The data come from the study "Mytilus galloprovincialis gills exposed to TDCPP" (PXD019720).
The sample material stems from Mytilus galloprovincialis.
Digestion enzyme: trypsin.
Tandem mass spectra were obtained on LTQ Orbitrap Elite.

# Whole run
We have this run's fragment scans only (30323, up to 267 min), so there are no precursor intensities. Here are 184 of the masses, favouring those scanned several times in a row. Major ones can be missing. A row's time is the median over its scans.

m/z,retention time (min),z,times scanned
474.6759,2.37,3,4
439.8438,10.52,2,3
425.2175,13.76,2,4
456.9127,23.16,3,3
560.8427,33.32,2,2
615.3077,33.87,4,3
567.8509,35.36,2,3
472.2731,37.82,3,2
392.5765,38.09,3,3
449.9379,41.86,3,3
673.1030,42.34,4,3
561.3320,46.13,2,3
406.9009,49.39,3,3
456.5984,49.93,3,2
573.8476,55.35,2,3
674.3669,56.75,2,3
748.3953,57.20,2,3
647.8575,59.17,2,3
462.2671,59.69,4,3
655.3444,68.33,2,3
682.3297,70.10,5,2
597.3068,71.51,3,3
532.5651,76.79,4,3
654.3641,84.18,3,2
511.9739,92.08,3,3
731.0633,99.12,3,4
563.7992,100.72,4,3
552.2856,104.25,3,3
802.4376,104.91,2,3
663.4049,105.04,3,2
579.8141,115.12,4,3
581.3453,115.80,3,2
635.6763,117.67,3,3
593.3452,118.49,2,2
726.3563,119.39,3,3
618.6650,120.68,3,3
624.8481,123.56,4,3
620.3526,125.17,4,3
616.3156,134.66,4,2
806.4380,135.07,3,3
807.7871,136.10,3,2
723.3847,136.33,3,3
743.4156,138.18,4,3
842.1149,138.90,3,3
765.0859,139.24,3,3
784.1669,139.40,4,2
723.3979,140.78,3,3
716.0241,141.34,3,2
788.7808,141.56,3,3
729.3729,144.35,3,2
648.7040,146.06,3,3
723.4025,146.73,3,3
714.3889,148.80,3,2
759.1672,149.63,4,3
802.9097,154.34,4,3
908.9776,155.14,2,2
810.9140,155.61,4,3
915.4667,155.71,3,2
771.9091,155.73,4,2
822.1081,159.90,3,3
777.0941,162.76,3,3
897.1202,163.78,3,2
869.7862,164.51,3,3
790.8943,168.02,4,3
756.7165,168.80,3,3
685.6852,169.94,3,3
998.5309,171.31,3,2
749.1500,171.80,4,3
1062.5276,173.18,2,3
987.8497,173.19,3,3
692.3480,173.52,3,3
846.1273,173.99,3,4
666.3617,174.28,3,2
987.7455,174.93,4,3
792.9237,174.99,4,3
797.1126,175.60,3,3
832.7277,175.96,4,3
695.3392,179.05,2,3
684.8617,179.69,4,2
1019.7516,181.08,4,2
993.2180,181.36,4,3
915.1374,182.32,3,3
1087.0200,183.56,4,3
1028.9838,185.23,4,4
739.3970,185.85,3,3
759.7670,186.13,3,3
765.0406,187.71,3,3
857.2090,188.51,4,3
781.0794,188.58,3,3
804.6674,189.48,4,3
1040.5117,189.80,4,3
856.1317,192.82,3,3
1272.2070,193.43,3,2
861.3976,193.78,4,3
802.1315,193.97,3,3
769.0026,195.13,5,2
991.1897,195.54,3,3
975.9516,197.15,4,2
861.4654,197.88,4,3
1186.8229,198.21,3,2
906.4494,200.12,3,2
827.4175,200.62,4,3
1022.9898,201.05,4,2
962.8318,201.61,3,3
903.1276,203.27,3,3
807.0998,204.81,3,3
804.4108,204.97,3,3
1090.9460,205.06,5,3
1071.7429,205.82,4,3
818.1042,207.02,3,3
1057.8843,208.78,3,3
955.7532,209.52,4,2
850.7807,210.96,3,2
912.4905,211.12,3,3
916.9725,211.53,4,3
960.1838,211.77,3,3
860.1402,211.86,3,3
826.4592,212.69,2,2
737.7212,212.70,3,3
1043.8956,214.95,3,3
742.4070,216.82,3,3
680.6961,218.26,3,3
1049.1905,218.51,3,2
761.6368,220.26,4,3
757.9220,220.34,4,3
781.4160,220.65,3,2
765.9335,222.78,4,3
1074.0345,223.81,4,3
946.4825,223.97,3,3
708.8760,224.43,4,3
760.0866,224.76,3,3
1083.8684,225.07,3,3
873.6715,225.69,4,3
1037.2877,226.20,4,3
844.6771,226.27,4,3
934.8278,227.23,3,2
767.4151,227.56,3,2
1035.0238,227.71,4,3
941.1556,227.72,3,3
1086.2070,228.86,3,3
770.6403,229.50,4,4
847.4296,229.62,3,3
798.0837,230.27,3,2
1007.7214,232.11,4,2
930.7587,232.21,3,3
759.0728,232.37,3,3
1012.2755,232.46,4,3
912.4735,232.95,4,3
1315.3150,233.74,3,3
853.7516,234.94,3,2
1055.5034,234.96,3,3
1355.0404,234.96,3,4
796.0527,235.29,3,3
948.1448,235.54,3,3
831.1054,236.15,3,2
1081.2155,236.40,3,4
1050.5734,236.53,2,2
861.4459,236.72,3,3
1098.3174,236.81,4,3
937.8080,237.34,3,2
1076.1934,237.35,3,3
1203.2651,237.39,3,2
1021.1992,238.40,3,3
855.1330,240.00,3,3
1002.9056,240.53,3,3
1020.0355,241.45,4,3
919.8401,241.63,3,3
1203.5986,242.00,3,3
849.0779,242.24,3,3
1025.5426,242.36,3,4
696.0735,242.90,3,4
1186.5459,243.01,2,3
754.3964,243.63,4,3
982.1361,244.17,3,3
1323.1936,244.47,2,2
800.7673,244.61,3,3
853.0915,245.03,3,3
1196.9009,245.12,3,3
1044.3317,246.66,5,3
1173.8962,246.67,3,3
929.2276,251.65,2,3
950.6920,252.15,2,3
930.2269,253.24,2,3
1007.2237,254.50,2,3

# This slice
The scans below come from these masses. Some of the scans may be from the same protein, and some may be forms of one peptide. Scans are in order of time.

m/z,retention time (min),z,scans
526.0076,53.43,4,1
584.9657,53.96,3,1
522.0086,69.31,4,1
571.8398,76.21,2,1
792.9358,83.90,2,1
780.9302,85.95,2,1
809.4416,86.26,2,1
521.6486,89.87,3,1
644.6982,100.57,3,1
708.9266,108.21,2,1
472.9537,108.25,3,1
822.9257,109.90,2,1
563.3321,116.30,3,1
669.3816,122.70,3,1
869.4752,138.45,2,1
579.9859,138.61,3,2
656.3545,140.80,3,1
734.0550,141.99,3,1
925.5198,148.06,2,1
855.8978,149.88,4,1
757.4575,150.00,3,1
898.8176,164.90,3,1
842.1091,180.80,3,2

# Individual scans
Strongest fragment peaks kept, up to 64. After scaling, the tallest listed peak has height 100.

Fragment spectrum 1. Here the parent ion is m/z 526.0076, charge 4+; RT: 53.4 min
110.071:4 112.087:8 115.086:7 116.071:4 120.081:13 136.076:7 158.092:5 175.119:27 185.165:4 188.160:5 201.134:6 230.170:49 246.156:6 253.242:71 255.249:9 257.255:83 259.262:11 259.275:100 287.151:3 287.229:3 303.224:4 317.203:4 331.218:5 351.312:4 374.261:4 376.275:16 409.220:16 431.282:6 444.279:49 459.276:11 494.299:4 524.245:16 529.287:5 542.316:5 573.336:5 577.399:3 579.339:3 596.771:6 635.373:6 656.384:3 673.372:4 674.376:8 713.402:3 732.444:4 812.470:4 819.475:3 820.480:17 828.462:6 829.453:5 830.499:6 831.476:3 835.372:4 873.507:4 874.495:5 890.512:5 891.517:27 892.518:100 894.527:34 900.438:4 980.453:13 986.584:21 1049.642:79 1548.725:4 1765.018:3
Explained peaks: [(112.087, "imm(R-NH3)"), (120.081, "imm(F)"), (136.076, "imm(Y)"), (158.092, "y1-NH3"), (175.119, "y1"), (230.170, "cleaved tag"), (246.156, "y2"), (303.224, "a1"), (331.218, "b1"), (409.220, "y3"), (431.282, "a2"), (459.276, "b2"), (524.245, "y4"), (542.316, "b3-CH4SO"), (596.771, "y10++"), (835.372, "y7-NH3"), (980.453, "y8")]
Plausible peptides:
1. (tmt)-TQM(ox)FRPDQGDRDYAR, probability 0.90
Protein: Collagen, type VI, alpha (MGAL_10B022863, A0A8B6H779)

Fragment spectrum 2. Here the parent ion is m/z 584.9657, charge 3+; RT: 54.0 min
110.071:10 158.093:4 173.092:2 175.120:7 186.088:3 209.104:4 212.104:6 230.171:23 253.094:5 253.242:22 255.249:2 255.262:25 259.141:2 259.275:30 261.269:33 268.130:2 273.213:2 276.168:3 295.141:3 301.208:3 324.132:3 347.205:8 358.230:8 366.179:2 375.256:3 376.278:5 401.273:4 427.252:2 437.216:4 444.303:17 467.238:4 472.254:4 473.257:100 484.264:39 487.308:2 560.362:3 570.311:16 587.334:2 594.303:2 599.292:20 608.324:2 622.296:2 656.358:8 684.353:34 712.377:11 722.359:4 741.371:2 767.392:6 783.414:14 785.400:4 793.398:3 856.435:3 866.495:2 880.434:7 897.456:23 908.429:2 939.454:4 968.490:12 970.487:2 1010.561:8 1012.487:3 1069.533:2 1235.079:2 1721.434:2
Explained peaks: [(110.071, "imm(H)"), (158.093, "y1-NH3"), (173.092, "internal TA"), (175.120, "y1"), (186.088, "internal AN"), (209.104, "internal HA"), (212.104, "internal PN"), (230.171, "cleaved tag"), (253.094, "internal DH"), (259.141, "y2-NH3"), (273.213, "a1"), (276.168, "y2"), (301.208, "b1"), (324.132, "internal DHA"), (347.205, "y3"), (358.230, "b2"), (366.179, "internal IDH"), (437.216, "internal AIDH"), (467.238, "y4-NH3"), (473.257, "b3"), (484.264, "y4"), (570.311, "b4"), (599.292, "y5"), (656.358, "a5"), (684.353, "b5"), (712.377, "y6"), (767.392, "b6-H2O"), (783.414, "y7"), (785.400, "b6"), (856.435, "b7"), (880.434, "y8-NH3"), (897.456, "y8"), (968.490, "y9"), (970.487, "b8"), (1069.533, "y10")]
Plausible peptides:
1. (tmt)-AGDPNTANAIDHATR, probability 0.99
Protein: Collagen, type VI, alpha (MGAL_10B022863, A0A8B6H779)

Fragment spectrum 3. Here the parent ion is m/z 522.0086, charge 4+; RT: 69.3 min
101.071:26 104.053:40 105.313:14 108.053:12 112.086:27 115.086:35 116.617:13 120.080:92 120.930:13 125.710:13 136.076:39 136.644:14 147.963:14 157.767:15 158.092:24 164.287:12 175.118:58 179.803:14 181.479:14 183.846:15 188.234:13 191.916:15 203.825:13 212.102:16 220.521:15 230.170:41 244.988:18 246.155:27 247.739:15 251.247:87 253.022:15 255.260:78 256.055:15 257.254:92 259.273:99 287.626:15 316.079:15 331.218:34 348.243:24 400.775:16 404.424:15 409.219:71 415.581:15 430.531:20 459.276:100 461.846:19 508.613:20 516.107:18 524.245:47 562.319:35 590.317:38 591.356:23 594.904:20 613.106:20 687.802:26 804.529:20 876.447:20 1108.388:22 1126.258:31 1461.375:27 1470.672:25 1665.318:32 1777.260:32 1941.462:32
Compared with scan 1, the neutral mass is about 16.00 Da lighter. The peaks in common include scan 1's b1, b2, y1, y2, y3 and y4.
Explained peaks: [(101.071, "imm(Q)"), (104.053, "imm(M)"), (112.086, "imm(R-NH3)"), (120.080, "imm(F)"), (136.076, "imm(Y)"), (158.092, "y1-NH3"), (175.118, "y1"), (230.170, "cleaved tag"), (246.155, "y2"), (331.218, "b1"), (409.219, "y3"), (459.276, "b2"), (524.245, "y4"), (562.319, "a3"), (590.317, "b3")]
Plausible peptides:
1. (tmt)-TQMFRPDQGDRDYAR, probability 0.99
Protein: Collagen, type VI, alpha (MGAL_10B022863, A0A8B6H779)

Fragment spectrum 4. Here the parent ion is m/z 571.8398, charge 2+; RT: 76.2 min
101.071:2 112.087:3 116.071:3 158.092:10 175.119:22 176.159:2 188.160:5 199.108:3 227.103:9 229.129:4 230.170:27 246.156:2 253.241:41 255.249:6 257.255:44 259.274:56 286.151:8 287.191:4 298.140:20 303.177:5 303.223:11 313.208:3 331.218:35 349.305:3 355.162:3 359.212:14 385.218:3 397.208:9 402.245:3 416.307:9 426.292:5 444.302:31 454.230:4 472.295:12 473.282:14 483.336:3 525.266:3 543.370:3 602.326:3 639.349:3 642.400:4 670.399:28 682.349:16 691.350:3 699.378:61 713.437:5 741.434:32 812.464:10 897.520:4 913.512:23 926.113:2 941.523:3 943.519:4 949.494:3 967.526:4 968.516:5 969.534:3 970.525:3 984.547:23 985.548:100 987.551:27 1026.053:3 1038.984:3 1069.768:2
Explained peaks: [(112.087, "imm(R-NH3)"), (158.092, "y1-NH3"), (175.119, "y1"), (229.129, "y2-NH3"), (230.170, "cleaved tag"), (246.156, "y2"), (286.151, "y3-NH3"), (298.140, "internal PEA"), (303.177, "y3"), (303.223, "a1"), (331.218, "b1"), (385.218, "y4-NH3"), (397.208, "internal PEAV"), (402.245, "y4"), (416.307, "a2"), (426.292, "b2-H2O"), (444.302, "b2"), (454.230, "internal PEAVG"), (473.282, "y5"), (525.266, "internal PEAVGA"), (602.326, "y6"), (642.400, "a4"), (670.399, "b4"), (682.349, "y7-NH3"), (699.378, "y7"), (713.437, "a5"), (741.434, "b5"), (812.464, "y8"), (897.520, "b7")]
Plausible peptides:
1. (tmt)-TIPEAVGAR, probability 0.99
Protein: Collagen, type VI, alpha (MGAL_10B022863, A0A8B6H779)

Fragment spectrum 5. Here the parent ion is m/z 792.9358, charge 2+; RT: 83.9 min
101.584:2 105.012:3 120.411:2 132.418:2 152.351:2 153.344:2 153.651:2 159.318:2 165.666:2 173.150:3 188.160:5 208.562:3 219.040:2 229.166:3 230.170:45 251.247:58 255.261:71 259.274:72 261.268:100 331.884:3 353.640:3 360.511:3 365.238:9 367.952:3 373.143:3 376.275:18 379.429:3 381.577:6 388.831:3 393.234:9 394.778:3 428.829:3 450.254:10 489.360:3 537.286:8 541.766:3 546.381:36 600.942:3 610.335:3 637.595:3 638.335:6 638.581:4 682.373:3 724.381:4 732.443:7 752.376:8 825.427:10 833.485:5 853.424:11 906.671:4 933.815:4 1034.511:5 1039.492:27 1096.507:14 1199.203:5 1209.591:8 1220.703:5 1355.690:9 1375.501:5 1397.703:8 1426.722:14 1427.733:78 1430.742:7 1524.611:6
Explained peaks: [(230.170, "cleaved tag"), (365.238, "a1"), (376.275, "y1"), (393.234, "b1"), (450.254, "b2"), (489.360, "y2"), (537.286, "b3"), (546.381, "y3"), (610.335, "a4"), (638.335, "b4"), (724.381, "a5"), (732.443, "y5"), (752.376, "b5"), (825.427, "a6"), (833.485, "y6"), (853.424, "b6"), (1039.492, "b8"), (1096.507, "b9"), (1209.591, "b10")]
Plausible peptides:
1. (tmt)-YGSTNTADGLK(tmt), probability 0.99
Protein: Collagen, type VI, alpha (MGAL_10B022863, A0A8B6H779)

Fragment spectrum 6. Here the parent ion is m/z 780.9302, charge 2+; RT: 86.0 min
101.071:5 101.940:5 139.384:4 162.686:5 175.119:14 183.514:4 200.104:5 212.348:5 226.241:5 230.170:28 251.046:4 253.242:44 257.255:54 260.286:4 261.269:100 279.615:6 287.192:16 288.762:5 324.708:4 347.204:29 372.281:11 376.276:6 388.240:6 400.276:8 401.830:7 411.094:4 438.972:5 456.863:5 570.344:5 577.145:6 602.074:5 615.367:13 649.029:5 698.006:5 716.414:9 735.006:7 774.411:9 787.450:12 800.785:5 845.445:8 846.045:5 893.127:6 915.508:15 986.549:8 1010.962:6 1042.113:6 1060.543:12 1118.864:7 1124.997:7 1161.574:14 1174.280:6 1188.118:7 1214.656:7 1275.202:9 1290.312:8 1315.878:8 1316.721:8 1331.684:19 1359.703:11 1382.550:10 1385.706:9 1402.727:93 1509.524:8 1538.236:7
Explained peaks: [(101.071, "imm(Q)"), (175.119, "y1"), (230.170, "cleaved tag"), (287.192, "b1"), (347.204, "y3"), (372.281, "a2"), (400.276, "b2"), (615.367, "b4"), (716.414, "b5"), (774.411, "y7"), (787.450, "b6"), (845.445, "y8"), (915.508, "b7"), (986.549, "b8"), (1060.543, "y10"), (1214.656, "b10")]
Plausible peptides:
1. (tmt)-GITNTAQAIDTAR, probability 0.99
Protein: Collagen, type VI, alpha (MGAL_10B022863, A0A8B6H779)

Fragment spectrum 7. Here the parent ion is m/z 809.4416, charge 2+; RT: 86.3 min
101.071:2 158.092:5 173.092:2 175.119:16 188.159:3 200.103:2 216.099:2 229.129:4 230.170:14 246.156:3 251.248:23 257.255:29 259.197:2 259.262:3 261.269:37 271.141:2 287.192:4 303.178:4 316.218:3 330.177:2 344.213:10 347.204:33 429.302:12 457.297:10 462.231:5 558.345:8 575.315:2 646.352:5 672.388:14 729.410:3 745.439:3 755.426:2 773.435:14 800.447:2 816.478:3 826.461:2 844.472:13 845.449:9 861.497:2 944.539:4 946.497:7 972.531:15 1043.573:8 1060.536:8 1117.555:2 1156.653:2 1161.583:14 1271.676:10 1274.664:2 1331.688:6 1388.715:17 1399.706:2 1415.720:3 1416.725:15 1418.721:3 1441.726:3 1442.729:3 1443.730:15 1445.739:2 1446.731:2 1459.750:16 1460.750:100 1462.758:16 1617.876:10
Relative to scan 6, the neutral mass is about 57.02 Da heavier. The peaks in common include scan 6's b1, y1, y3, y8 and y10. Moved by the same mass: scan 6's b2 to 457.297 (b3 here), b4 to 672.388 (b5 here), b5 to 773.435 (b6 here), b6 to 844.472 (b7 here), b7 to 972.531 (b8 here).
Explained peaks: [(101.071, "imm(Q)"), (158.092, "y1-NH3"), (173.092, "internal TA"), (175.119, "y1"), (200.103, "internal AQ"), (216.099, "internal TN"), (229.129, "y2-NH3"), (230.170, "cleaved tag"), (246.156, "y2"), (259.197, "a1"), (271.141, "internal AQA"), (287.192, "b1"), (316.218, "a2"), (330.177, "y3-NH3"), (344.213, "b2"), (347.204, "y3"), (429.302, "a3"), (457.297, "b3"), (462.231, "y4"), (558.345, "b4"), (575.315, "y5"), (646.352, "y6"), (672.388, "b5"), (745.439, "a6"), (755.426, "b6-H2O"), (773.435, "b6"), (816.478, "a7"), (826.461, "b7-H2O"), (844.472, "b7"), (845.449, "y8"), (944.539, "a8"), (946.497, "y9"), (972.531, "b8"), (1043.573, "b9"), (1060.536, "y10"), (1156.653, "b10"), (1161.583, "y11"), (1271.676, "b11"), (1274.664, "y12"), (1331.688, "y13"), (1617.876, "p")]
Plausible peptides:
1. (tmt)-GGITNTAQAIDTAR, probability 0.99
Protein: Collagen, type VI, alpha (MGAL_10B022863, A0A8B6H779)

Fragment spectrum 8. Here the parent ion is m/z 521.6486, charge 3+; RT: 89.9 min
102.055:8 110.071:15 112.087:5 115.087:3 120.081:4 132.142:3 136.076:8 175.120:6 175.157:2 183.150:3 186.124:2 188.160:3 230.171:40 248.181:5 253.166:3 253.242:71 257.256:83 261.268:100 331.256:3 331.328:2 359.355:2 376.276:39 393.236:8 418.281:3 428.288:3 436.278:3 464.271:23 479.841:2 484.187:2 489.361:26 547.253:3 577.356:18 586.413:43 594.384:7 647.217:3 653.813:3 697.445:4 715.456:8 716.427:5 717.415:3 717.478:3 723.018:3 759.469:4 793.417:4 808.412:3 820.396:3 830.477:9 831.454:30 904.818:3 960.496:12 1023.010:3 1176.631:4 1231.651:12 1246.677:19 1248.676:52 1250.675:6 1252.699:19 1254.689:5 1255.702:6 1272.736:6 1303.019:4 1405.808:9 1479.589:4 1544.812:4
Explained peaks: [(102.055, "imm(E)"), (112.087, "imm(R-NH3)"), (136.076, "imm(Y)"), (230.171, "cleaved tag"), (376.276, "y1"), (393.236, "b1"), (436.278, "a2"), (464.271, "b2"), (489.361, "y2"), (577.356, "b3"), (586.413, "y3"), (697.445, "y4-H2O"), (715.456, "y4"), (716.427, "b4-NH3"), (830.477, "y5"), (831.454, "b5-NH3"), (960.496, "b6-NH3")]
Plausible peptides:
1. (tmt)-YALRDEPLK(tmt), probability 0.99
Protein: Collagen, type VI, alpha (MGAL_10B022863, A0A8B6H779)

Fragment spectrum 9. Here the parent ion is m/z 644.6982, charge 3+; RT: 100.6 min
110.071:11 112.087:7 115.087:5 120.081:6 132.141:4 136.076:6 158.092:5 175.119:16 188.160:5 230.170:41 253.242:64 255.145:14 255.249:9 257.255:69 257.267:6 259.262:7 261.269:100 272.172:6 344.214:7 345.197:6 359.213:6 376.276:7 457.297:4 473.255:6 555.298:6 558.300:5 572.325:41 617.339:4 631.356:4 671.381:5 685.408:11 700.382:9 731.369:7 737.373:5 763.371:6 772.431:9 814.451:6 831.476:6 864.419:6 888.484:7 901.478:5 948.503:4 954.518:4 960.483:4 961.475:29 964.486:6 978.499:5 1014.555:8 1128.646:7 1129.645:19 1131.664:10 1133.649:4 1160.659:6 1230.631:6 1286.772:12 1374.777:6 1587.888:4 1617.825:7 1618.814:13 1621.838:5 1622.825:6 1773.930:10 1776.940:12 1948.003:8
Explained peaks: [(112.087, "imm(R-NH3)"), (158.092, "y1-NH3"), (175.119, "y1"), (230.170, "cleaved tag"), (255.145, "y2-NH3"), (272.172, "y2"), (345.197, "b1"), (558.300, "y5"), (631.356, "b7++"), (671.381, "y6"), (772.431, "y7"), (901.478, "y8"), (1014.555, "y9"), (1160.659, "b6"), (1230.631, "y11"), (1374.777, "b8"), (1587.888, "y12")]
Plausible peptides:
1. (tmt)-DK(tmt)SELETIATNPR, probability 0.99
Protein: Collagen, type VI, alpha (MGAL_10B022863, A0A8B6H779)

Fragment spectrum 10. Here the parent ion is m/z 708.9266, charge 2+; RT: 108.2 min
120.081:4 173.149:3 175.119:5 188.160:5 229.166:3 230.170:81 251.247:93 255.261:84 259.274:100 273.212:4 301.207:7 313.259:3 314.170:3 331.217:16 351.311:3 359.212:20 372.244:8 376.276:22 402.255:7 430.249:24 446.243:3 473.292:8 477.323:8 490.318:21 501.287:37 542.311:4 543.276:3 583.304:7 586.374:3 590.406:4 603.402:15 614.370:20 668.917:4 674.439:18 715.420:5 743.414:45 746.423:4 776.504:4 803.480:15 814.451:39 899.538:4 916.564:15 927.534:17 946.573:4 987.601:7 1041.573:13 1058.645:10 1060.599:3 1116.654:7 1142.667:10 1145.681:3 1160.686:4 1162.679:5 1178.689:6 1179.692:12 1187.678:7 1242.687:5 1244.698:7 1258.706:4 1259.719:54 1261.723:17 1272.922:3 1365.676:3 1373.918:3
Explained peaks: [(230.170, "cleaved tag"), (314.170, "internal ALE"), (331.217, "a1"), (359.212, "b1"), (376.276, "y1"), (402.255, "a2"), (430.249, "b2"), (473.292, "a3"), (490.318, "y2"), (501.287, "b3"), (586.374, "y3-NH3"), (603.402, "y3"), (614.370, "b4"), (674.439, "y4"), (715.420, "a5"), (743.414, "b5"), (803.480, "y5"), (814.451, "b6"), (899.538, "y6-NH3"), (916.564, "y6"), (927.534, "b7"), (987.601, "y7"), (1041.573, "b8"), (1058.645, "y8")]
Plausible peptides:
1. (tmt)-EAALEAINK(tmt), probability 0.99
Protein: Allograft inflammatory factor-1 (A0A0C5PIV4)

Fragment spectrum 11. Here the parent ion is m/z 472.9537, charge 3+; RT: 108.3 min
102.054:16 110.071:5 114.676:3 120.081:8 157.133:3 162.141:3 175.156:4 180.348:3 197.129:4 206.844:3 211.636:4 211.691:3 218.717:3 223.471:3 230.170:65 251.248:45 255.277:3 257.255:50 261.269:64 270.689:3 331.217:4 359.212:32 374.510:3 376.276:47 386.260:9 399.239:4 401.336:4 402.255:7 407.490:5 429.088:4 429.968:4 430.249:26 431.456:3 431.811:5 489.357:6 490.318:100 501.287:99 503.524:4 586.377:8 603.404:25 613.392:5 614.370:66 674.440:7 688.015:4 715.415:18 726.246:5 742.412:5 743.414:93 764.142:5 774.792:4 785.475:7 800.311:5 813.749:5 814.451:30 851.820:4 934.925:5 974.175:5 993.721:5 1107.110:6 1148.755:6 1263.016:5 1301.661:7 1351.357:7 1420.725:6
Same neutral mass as scan 10, in a different charge state and at about the same time. Recurring here: scan 10's b3, b4, b5, b6, y1, y2, y3 and y4.
Explained peaks: [(102.054, "imm(E)"), (230.170, "cleaved tag"), (331.217, "a1"), (359.212, "b1"), (376.276, "y1"), (402.255, "a2"), (430.249, "b2"), (490.318, "y2"), (501.287, "b3"), (586.377, "y3-NH3"), (603.404, "y3"), (614.370, "b4"), (674.440, "y4"), (715.415, "a5"), (743.414, "b5"), (785.475, "y5-H2O"), (814.451, "b6")]
Plausible peptides:
1. (tmt)-EAALEAINK(tmt), probability 0.99
Protein: Allograft inflammatory factor-1 (A0A0C5PIV4)

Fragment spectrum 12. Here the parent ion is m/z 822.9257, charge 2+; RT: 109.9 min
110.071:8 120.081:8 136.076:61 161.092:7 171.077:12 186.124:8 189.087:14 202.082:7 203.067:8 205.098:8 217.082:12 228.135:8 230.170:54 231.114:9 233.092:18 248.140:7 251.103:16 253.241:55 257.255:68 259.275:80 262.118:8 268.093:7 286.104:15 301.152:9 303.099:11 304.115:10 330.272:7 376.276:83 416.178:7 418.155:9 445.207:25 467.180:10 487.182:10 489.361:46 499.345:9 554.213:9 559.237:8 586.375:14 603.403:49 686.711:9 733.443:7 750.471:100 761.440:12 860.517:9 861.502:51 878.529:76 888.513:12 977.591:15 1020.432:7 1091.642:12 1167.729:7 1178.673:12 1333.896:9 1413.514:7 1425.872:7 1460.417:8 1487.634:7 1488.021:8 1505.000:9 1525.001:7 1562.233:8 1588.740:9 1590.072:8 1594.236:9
Explained peaks: [(120.081, "imm(F)"), (136.076, "imm(Y)"), (161.092, "internal ST-CO"), (171.077, "internal ST-H2O"), (189.087, "internal ST"), (202.082, "internal SN"), (203.067, "internal DS"), (217.082, "internal TD"), (228.135, "internal VQ"), (230.170, "cleaved tag"), (233.092, "b2-H2O"), (251.103, "b2"), (262.118, "internal FN"), (286.104, "internal STD-H2O"), (301.152, "internal SNV"), (304.115, "internal STD"), (376.276, "y1"), (416.178, "internal DSNV"), (418.155, "internal TDSN"), (467.180, "b4"), (489.361, "y2"), (554.213, "b5"), (586.375, "y3-NH3"), (603.403, "y3"), (733.443, "y4-NH3"), (750.471, "y4"), (861.502, "y5-NH3"), (878.529, "y5"), (977.591, "y6"), (1091.642, "y7"), (1178.673, "y8")]
Plausible peptides:
1. YSTDSNVQFNLK(tmt), probability 0.99
Protein: Collagen, type VI, alpha (MGAL_10B022863, A0A8B6H779)

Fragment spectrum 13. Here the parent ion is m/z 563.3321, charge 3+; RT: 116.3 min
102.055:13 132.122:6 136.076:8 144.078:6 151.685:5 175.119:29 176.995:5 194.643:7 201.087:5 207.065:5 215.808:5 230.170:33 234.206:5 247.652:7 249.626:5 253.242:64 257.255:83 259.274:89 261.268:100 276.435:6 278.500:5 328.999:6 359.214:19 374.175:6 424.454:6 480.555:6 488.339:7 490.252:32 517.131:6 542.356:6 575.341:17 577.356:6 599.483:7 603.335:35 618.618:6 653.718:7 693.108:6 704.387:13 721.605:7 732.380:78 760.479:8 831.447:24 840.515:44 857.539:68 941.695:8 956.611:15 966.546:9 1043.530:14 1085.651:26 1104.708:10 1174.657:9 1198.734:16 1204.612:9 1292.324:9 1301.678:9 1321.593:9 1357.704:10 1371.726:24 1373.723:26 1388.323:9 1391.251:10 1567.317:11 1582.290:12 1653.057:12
Explained peaks: [(102.055, "imm(E)"), (175.119, "y1"), (230.170, "cleaved tag"), (359.214, "b1"), (374.175, "internal MLE"), (490.252, "b2"), (575.341, "a3"), (603.335, "b3"), (704.387, "a4"), (732.380, "b4"), (831.447, "b5"), (840.515, "y5-NH3"), (857.539, "y5"), (956.611, "y6"), (1043.530, "b7"), (1085.651, "y7"), (1198.734, "y8")]
Plausible peptides:
1. (tmt)-EMLEVPDK(tmt)IR, probability 0.99
Protein: Collagen, type VI, alpha (MGAL_10B022863, A0A8B6H779)

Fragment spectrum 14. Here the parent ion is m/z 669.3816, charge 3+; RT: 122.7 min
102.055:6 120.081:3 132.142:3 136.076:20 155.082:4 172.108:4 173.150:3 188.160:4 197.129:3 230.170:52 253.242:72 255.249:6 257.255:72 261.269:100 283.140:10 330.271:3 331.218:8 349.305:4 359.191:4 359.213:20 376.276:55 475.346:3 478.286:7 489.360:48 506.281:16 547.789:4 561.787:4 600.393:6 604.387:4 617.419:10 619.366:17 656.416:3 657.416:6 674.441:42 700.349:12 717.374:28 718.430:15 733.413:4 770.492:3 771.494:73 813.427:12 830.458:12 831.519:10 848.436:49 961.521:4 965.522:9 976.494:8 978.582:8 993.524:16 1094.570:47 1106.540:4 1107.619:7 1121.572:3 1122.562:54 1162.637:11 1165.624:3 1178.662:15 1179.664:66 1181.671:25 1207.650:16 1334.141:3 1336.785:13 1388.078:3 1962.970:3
Explained peaks: [(102.055, "imm(E)"), (136.076, "imm(Y)"), (230.170, "cleaved tag"), (283.140, "internal PGQ"), (359.191, "b4++"), (376.276, "y1"), (489.360, "y2"), (561.787, "b7++"), (600.393, "y3-NH3"), (617.419, "y3"), (657.416, "y4-NH3"), (674.441, "y4"), (700.349, "b4-NH3"), (717.374, "b4"), (771.494, "y5"), (813.427, "b5-NH3"), (830.458, "b5"), (965.522, "a6"), (976.494, "b6-NH3"), (993.524, "b6"), (1094.570, "a7"), (1122.562, "b7")]
Plausible peptides:
1. (tmt)-RESDLYELPGQLK(tmt), probability 0.99
Protein: Collagen, type VI, alpha (MGAL_10B022863, A0A8B6H779)
Likely also present: (tmt)-EFINDIK(tmt), charge 2, m/z 668.90; its peaks: b2 506.281, y3 604.387, b3 619.366, y4 718.430, b4 733.413, y5 831.519, b5 848.436, b6 961.521, y6 978.582

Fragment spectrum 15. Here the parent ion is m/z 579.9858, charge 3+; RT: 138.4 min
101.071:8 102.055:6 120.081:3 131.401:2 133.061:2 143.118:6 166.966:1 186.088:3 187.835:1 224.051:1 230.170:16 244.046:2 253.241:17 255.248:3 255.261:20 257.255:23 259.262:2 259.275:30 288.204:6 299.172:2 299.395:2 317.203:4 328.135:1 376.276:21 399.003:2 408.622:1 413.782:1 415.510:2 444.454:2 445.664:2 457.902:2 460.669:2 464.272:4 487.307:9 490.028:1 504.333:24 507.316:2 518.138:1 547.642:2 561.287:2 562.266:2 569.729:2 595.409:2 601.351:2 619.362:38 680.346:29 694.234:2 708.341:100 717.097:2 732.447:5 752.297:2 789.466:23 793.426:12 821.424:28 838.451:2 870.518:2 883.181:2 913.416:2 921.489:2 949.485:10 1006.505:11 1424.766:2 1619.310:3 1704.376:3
Explained peaks: [(101.071, "imm(Q)"), (102.055, "imm(E)"), (120.081, "imm(F)"), (186.088, "internal QG"), (230.170, "cleaved tag"), (299.172, "internal LQG"), (317.203, "b1"), (376.276, "y1"), (464.272, "b2"), (487.307, "y2-NH3"), (504.333, "y2"), (561.287, "b3-H2O"), (601.351, "y3-H2O"), (619.362, "y3"), (680.346, "a4"), (708.341, "b4"), (732.447, "y4"), (789.466, "y5"), (793.426, "a5"), (821.424, "b5"), (921.489, "a6"), (949.485, "b6"), (1006.505, "b7")]
Plausible peptides:
1. (tmt)-SFDELQGLDQK(tmt), probability 0.99
Protein: Collagen, type VI, alpha (MGAL_10B022863, A0A8B6H779)

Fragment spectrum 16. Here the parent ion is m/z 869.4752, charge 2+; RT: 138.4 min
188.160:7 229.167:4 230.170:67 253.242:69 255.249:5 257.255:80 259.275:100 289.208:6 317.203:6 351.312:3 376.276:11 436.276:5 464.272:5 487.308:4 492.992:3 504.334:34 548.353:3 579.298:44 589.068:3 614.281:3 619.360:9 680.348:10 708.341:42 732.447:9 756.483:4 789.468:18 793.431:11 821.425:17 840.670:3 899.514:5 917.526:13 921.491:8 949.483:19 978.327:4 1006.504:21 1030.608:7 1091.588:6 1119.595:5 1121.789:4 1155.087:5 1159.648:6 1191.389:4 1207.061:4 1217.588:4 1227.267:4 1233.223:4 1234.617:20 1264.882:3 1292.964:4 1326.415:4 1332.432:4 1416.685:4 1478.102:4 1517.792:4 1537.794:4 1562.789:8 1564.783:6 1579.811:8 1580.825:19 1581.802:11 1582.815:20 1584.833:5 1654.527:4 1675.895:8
The same neutral mass as scan 15, at another charge and at about the same time. Shared peaks include that scan's b5, b6, b7, y1, y2, y3, y4 and y5.
Explained peaks: [(230.170, "cleaved tag"), (289.208, "a1"), (317.203, "b1"), (376.276, "y1"), (436.276, "a2"), (464.272, "b2"), (487.308, "y2-NH3"), (504.334, "y2"), (579.298, "b3"), (619.360, "y3"), (680.348, "a4"), (708.341, "b4"), (732.447, "y4"), (789.468, "y5"), (793.431, "a5"), (821.425, "b5"), (899.514, "y6-H2O"), (917.526, "y6"), (921.491, "a6"), (949.483, "b6"), (1006.504, "b7"), (1030.608, "y7"), (1091.588, "a8"), (1119.595, "b8"), (1159.648, "y8"), (1217.588, "b9-NH3"), (1234.617, "b9")]
Plausible peptides:
1. (tmt)-SFDELQGLDQK(tmt), probability 0.99
Protein: Collagen, type VI, alpha (MGAL_10B022863, A0A8B6H779)

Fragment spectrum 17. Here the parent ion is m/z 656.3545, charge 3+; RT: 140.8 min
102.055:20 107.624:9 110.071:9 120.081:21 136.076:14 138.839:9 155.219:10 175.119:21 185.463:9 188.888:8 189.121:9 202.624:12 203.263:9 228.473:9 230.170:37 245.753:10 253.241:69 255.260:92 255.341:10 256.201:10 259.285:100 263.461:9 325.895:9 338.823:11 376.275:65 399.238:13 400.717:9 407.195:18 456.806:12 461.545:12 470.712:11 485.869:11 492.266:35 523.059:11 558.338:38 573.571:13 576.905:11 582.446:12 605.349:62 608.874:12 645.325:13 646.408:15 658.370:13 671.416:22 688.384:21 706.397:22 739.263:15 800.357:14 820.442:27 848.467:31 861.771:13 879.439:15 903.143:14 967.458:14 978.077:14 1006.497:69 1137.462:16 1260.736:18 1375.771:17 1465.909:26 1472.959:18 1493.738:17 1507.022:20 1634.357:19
Explained peaks: [(120.081, "imm(F)"), (230.170, "cleaved tag"), (376.275, "y1"), (492.266, "b2"), (605.349, "b3"), (646.408, "y4"), (688.384, "b4-H2O"), (706.397, "b4"), (820.442, "b5"), (848.467, "y6"), (1006.497, "b7")]
Plausible peptides:
1. (tmt)-DFLTNADIDSGNVK(tmt), probability 0.99
Protein: Collagen, type VI, alpha (MGAL_10B022863, A0A8B6H779)

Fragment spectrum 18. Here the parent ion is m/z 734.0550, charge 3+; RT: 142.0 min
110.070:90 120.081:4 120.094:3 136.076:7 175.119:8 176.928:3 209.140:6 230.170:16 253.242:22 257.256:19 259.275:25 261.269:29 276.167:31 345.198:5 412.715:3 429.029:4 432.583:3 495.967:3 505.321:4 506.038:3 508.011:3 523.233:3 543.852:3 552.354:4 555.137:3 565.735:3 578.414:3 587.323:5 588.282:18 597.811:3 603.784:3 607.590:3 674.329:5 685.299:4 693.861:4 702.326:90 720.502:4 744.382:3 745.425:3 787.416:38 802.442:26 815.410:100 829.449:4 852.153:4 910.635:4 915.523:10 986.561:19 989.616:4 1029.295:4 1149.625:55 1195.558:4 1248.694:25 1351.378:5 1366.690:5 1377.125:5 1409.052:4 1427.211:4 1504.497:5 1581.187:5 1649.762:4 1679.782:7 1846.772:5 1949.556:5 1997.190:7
Explained peaks: [(110.070, "imm(H)"), (136.076, "imm(Y)"), (175.119, "y1"), (230.170, "cleaved tag"), (276.167, "y2"), (345.198, "b1"), (588.282, "b3"), (674.329, "a4"), (685.299, "b4-NH3"), (702.326, "b4"), (745.425, "y7"), (787.416, "a5"), (802.442, "y8"), (815.410, "b5"), (915.523, "y9"), (986.561, "y10"), (1149.625, "y11"), (1248.694, "y12")]
Plausible peptides:
1. (tmt)-DQDNIHVYAIGIGLADTR, probability 0.99
Protein: Collagen, type VI, alpha (MGAL_10B022863, A0A8B6H779)

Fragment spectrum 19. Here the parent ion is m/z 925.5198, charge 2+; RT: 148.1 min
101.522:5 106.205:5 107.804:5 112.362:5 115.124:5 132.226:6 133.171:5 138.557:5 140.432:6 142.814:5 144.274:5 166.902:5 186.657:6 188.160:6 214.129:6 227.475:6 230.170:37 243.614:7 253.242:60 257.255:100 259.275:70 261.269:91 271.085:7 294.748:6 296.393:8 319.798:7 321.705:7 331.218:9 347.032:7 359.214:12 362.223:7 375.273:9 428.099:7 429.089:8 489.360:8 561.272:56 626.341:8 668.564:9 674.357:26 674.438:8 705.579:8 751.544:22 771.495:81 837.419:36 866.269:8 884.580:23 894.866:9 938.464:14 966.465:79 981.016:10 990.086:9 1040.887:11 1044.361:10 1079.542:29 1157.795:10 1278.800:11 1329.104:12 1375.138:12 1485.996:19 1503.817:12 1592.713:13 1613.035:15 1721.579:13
Compared with scan 14, the neutral mass is about 156.10 Da lighter. Shared peaks include that scan's y2, y4 and y5. Moved by the same mass: that scan's b4 to 561.272 (b3 here), b5 to 674.357 (b4 here), b6 to 837.419 (b5 here), b7 to 966.465 (b6 here).
Explained peaks: [(230.170, "cleaved tag"), (331.218, "a1"), (359.214, "b1"), (489.360, "y2"), (561.272, "b3"), (674.357, "b4"), (674.438, "y4"), (771.495, "y5"), (837.419, "b5"), (884.580, "y6"), (938.464, "a6"), (966.465, "b6"), (1079.542, "b7")]
Plausible peptides:
1. (tmt)-ESDLYELPGQLK(tmt), probability 0.99
Protein: Collagen, type VI, alpha (MGAL_10B022863, A0A8B6H779)

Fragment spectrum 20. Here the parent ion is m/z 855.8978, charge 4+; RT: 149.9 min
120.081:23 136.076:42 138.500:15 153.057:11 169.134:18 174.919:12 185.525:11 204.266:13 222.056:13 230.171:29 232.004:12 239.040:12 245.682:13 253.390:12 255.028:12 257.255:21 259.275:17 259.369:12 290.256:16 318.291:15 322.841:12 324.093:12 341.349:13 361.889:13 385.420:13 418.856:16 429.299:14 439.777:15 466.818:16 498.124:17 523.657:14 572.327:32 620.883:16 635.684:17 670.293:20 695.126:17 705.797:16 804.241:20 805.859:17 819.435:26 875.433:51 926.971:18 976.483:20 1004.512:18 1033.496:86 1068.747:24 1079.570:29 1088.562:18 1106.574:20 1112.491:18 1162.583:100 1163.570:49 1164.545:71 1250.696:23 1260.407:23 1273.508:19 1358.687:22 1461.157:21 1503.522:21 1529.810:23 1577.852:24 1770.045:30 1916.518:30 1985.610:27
Explained peaks: [(120.081, "imm(F)"), (136.076, "imm(Y)"), (230.171, "cleaved tag"), (429.299, "a2"), (572.327, "b3"), (819.435, "y7"), (875.433, "b6"), (976.483, "b7"), (1004.512, "y9"), (1033.496, "b8"), (1162.583, "y11"), (1164.545, "b9")]
Plausible peptides:
1. (tmt)-NLDTSDTGMYQC(cam)FADNPVGTGQSQQTSLR, probability 0.90
Protein: Collagen, type VI, alpha (MGAL_10B022863, A0A8B6H779)

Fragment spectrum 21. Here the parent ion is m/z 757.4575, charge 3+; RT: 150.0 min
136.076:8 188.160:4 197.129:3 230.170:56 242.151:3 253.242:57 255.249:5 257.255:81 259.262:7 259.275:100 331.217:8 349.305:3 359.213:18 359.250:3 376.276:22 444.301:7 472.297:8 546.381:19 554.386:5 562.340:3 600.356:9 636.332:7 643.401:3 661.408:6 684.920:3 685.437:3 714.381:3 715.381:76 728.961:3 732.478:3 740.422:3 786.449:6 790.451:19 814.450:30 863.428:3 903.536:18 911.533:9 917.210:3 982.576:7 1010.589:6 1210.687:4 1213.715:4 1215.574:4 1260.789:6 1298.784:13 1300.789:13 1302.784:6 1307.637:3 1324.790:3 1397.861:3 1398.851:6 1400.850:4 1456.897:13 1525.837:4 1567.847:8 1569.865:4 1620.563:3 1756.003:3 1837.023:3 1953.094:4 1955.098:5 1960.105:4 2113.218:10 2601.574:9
Explained peaks: [(230.170, "cleaved tag"), (331.217, "a1"), (359.213, "b1"), (359.250, "y1-NH3"), (376.276, "y1"), (444.301, "a2"), (472.297, "b2"), (546.381, "y3"), (554.386, "internal PVK(tmt)"), (600.356, "b3"), (643.401, "y4-H2O"), (661.408, "y4"), (715.381, "b4"), (728.961, "y9++"), (790.451, "y5"), (814.450, "b5"), (903.536, "y6"), (1260.789, "y7")]
Plausible peptides:
1. (tmt)-ELQDVPVK(tmt)IEDAVK(tmt), probability 0.99
Protein: Collagen, type VI, alpha (MGAL_10B022863, A0A8B6H779)

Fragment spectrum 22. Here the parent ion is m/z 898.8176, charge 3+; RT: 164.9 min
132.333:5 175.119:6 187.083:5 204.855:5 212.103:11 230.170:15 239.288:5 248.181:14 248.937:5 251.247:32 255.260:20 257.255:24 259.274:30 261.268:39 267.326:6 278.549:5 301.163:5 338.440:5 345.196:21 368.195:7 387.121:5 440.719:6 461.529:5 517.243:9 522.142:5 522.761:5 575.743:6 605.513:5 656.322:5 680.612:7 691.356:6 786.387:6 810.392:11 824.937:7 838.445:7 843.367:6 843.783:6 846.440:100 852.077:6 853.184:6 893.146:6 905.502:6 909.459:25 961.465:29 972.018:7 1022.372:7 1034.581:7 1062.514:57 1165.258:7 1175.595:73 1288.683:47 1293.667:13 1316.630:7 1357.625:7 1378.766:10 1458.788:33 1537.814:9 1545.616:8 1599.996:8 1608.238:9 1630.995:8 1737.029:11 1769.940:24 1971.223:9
Explained peaks: [(175.119, "y1"), (212.103, "internal PN"), (230.170, "cleaved tag"), (345.196, "b1"), (368.195, "internal GVPN"), (517.243, "b3"), (522.761, "y10-H2O++"), (656.322, "b4-NH3"), (810.392, "b6-NH3"), (846.440, "y8"), (893.146, "p-NH3+++"), (909.459, "b7-NH3"), (961.465, "y9"), (1062.514, "y10"), (1175.595, "y11"), (1288.683, "y12"), (1293.667, "b11"), (1458.788, "y14")]
Plausible peptides:
1. (tmt)-N(deam)GDRPGVPNVGIIITDGVSNINSR, probability 0.90
Protein: Collagen, type VI, alpha (MGAL_10B022863, A0A8B6H779)

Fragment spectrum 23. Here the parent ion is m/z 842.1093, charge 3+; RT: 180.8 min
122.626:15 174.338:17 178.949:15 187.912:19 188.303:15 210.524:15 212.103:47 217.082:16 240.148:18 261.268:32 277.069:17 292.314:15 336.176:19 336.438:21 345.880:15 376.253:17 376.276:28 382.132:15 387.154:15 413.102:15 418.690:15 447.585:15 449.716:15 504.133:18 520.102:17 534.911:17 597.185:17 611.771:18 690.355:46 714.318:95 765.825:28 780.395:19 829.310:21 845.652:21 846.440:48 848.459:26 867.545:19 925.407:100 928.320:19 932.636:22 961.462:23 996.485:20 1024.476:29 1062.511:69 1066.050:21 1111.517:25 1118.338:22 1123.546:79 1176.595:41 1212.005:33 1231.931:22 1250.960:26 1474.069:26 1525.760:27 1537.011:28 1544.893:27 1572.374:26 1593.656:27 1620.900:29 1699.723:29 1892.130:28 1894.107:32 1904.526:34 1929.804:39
Explained peaks: [(690.355, "y6"), (714.318, "b7"), (846.440, "y8"), (848.459, "y16-H2O++"), (925.407, "b9"), (961.462, "y9"), (996.485, "a10"), (1024.476, "b10"), (1062.511, "y10"), (1066.050, "b21-H2O++"), (1123.546, "b11")]
Plausible peptides:
1. NGDRDGVPNVVIILTDGVSNINSR, probability 0.45
2. NGDRDGVPNVVLILTDGVSNINSR, probability 0.45
Protein: Collagen, type VI, alpha (MGAL_10B022863, A0A8B6H779)

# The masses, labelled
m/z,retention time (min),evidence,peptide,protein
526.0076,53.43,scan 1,(tmt)-TQM(ox)FRPDQGDRDYAR,"Collagen, type VI, alpha (A0A8B6H779)"
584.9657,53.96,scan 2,(tmt)-AGDPNTANAIDHATR,"Collagen, type VI, alpha (A0A8B6H779)"
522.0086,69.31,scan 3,(tmt)-TQMFRPDQGDRDYAR,"Collagen, type VI, alpha (A0A8B6H779)"
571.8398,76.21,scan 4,(tmt)-TIPEAVGAR,"Collagen, type VI, alpha (A0A8B6H779)"
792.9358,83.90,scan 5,(tmt)-YGSTNTADGLK(tmt),"Collagen, type VI, alpha (A0A8B6H779)"
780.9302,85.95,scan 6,(tmt)-GITNTAQAIDTAR,"Collagen, type VI, alpha (A0A8B6H779)"
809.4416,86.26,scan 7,(tmt)-GGITNTAQAIDTAR,"Collagen, type VI, alpha (A0A8B6H779)"
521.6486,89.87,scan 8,(tmt)-YALRDEPLK(tmt),"Collagen, type VI, alpha (A0A8B6H779)"
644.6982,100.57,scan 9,(tmt)-DK(tmt)SELETIATNPR,"Collagen, type VI, alpha (A0A8B6H779)"
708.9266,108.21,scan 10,(tmt)-EAALEAINK(tmt),Allograft inflammatory factor-1 (A0A0C5PIV4)
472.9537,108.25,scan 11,(tmt)-EAALEAINK(tmt),Allograft inflammatory factor-1 (A0A0C5PIV4)
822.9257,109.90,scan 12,YSTDSNVQFNLK(tmt),"Collagen, type VI, alpha (A0A8B6H779)"
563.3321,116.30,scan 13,(tmt)-EMLEVPDK(tmt)IR,"Collagen, type VI, alpha (A0A8B6H779)"
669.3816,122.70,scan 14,(tmt)-RESDLYELPGQLK(tmt),"Collagen, type VI, alpha (A0A8B6H779)"
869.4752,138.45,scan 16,(tmt)-SFDELQGLDQK(tmt),"Collagen, type VI, alpha (A0A8B6H779)"
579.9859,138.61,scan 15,(tmt)-SFDELQGLDQK(tmt),"Collagen, type VI, alpha (A0A8B6H779)"
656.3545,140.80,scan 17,(tmt)-DFLTNADIDSGNVK(tmt),"Collagen, type VI, alpha (A0A8B6H779)"
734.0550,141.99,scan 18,(tmt)-DQDNIHVYAIGIGLADTR,"Collagen, type VI, alpha (A0A8B6H779)"
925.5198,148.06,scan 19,(tmt)-ESDLYELPGQLK(tmt),"Collagen, type VI, alpha (A0A8B6H779)"
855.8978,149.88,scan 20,(tmt)-NLDTSDTGMYQC(cam)FADNPVGTGQSQQTSLR,"Collagen, type VI, alpha (A0A8B6H779)"
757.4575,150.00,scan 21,(tmt)-ELQDVPVK(tmt)IEDAVK(tmt),"Collagen, type VI, alpha (A0A8B6H779)"
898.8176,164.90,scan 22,(tmt)-N(deam)GDRPGVPNVGIIITDGVSNINSR,"Collagen, type VI, alpha (A0A8B6H779)"
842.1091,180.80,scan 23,NGDRDGVPNVVIILTDGVSNINSR (I or L uncertain),"Collagen, type VI, alpha (A0A8B6H779)"

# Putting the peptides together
- Scans 1, 2, 3, 4, 5, 6, 7, 8, 9, 12, 13, 14, 15, 16, 17, 18, 19, 20, 21, 22 and 23: 19 peptides of Collagen, type VI, alpha (MGAL_10B022863, A0A8B6H779). These scans cover residues 1786-1798, 1970-1993, 1995-2021, 2100-2113, 2149-2159, 2170-2193, 2343-2357, 2436-2445, 2736-2747, 2766-2794, 3054-3082, 4163-4176, 4573-4583 and 4863-4884 of its 6443 residues.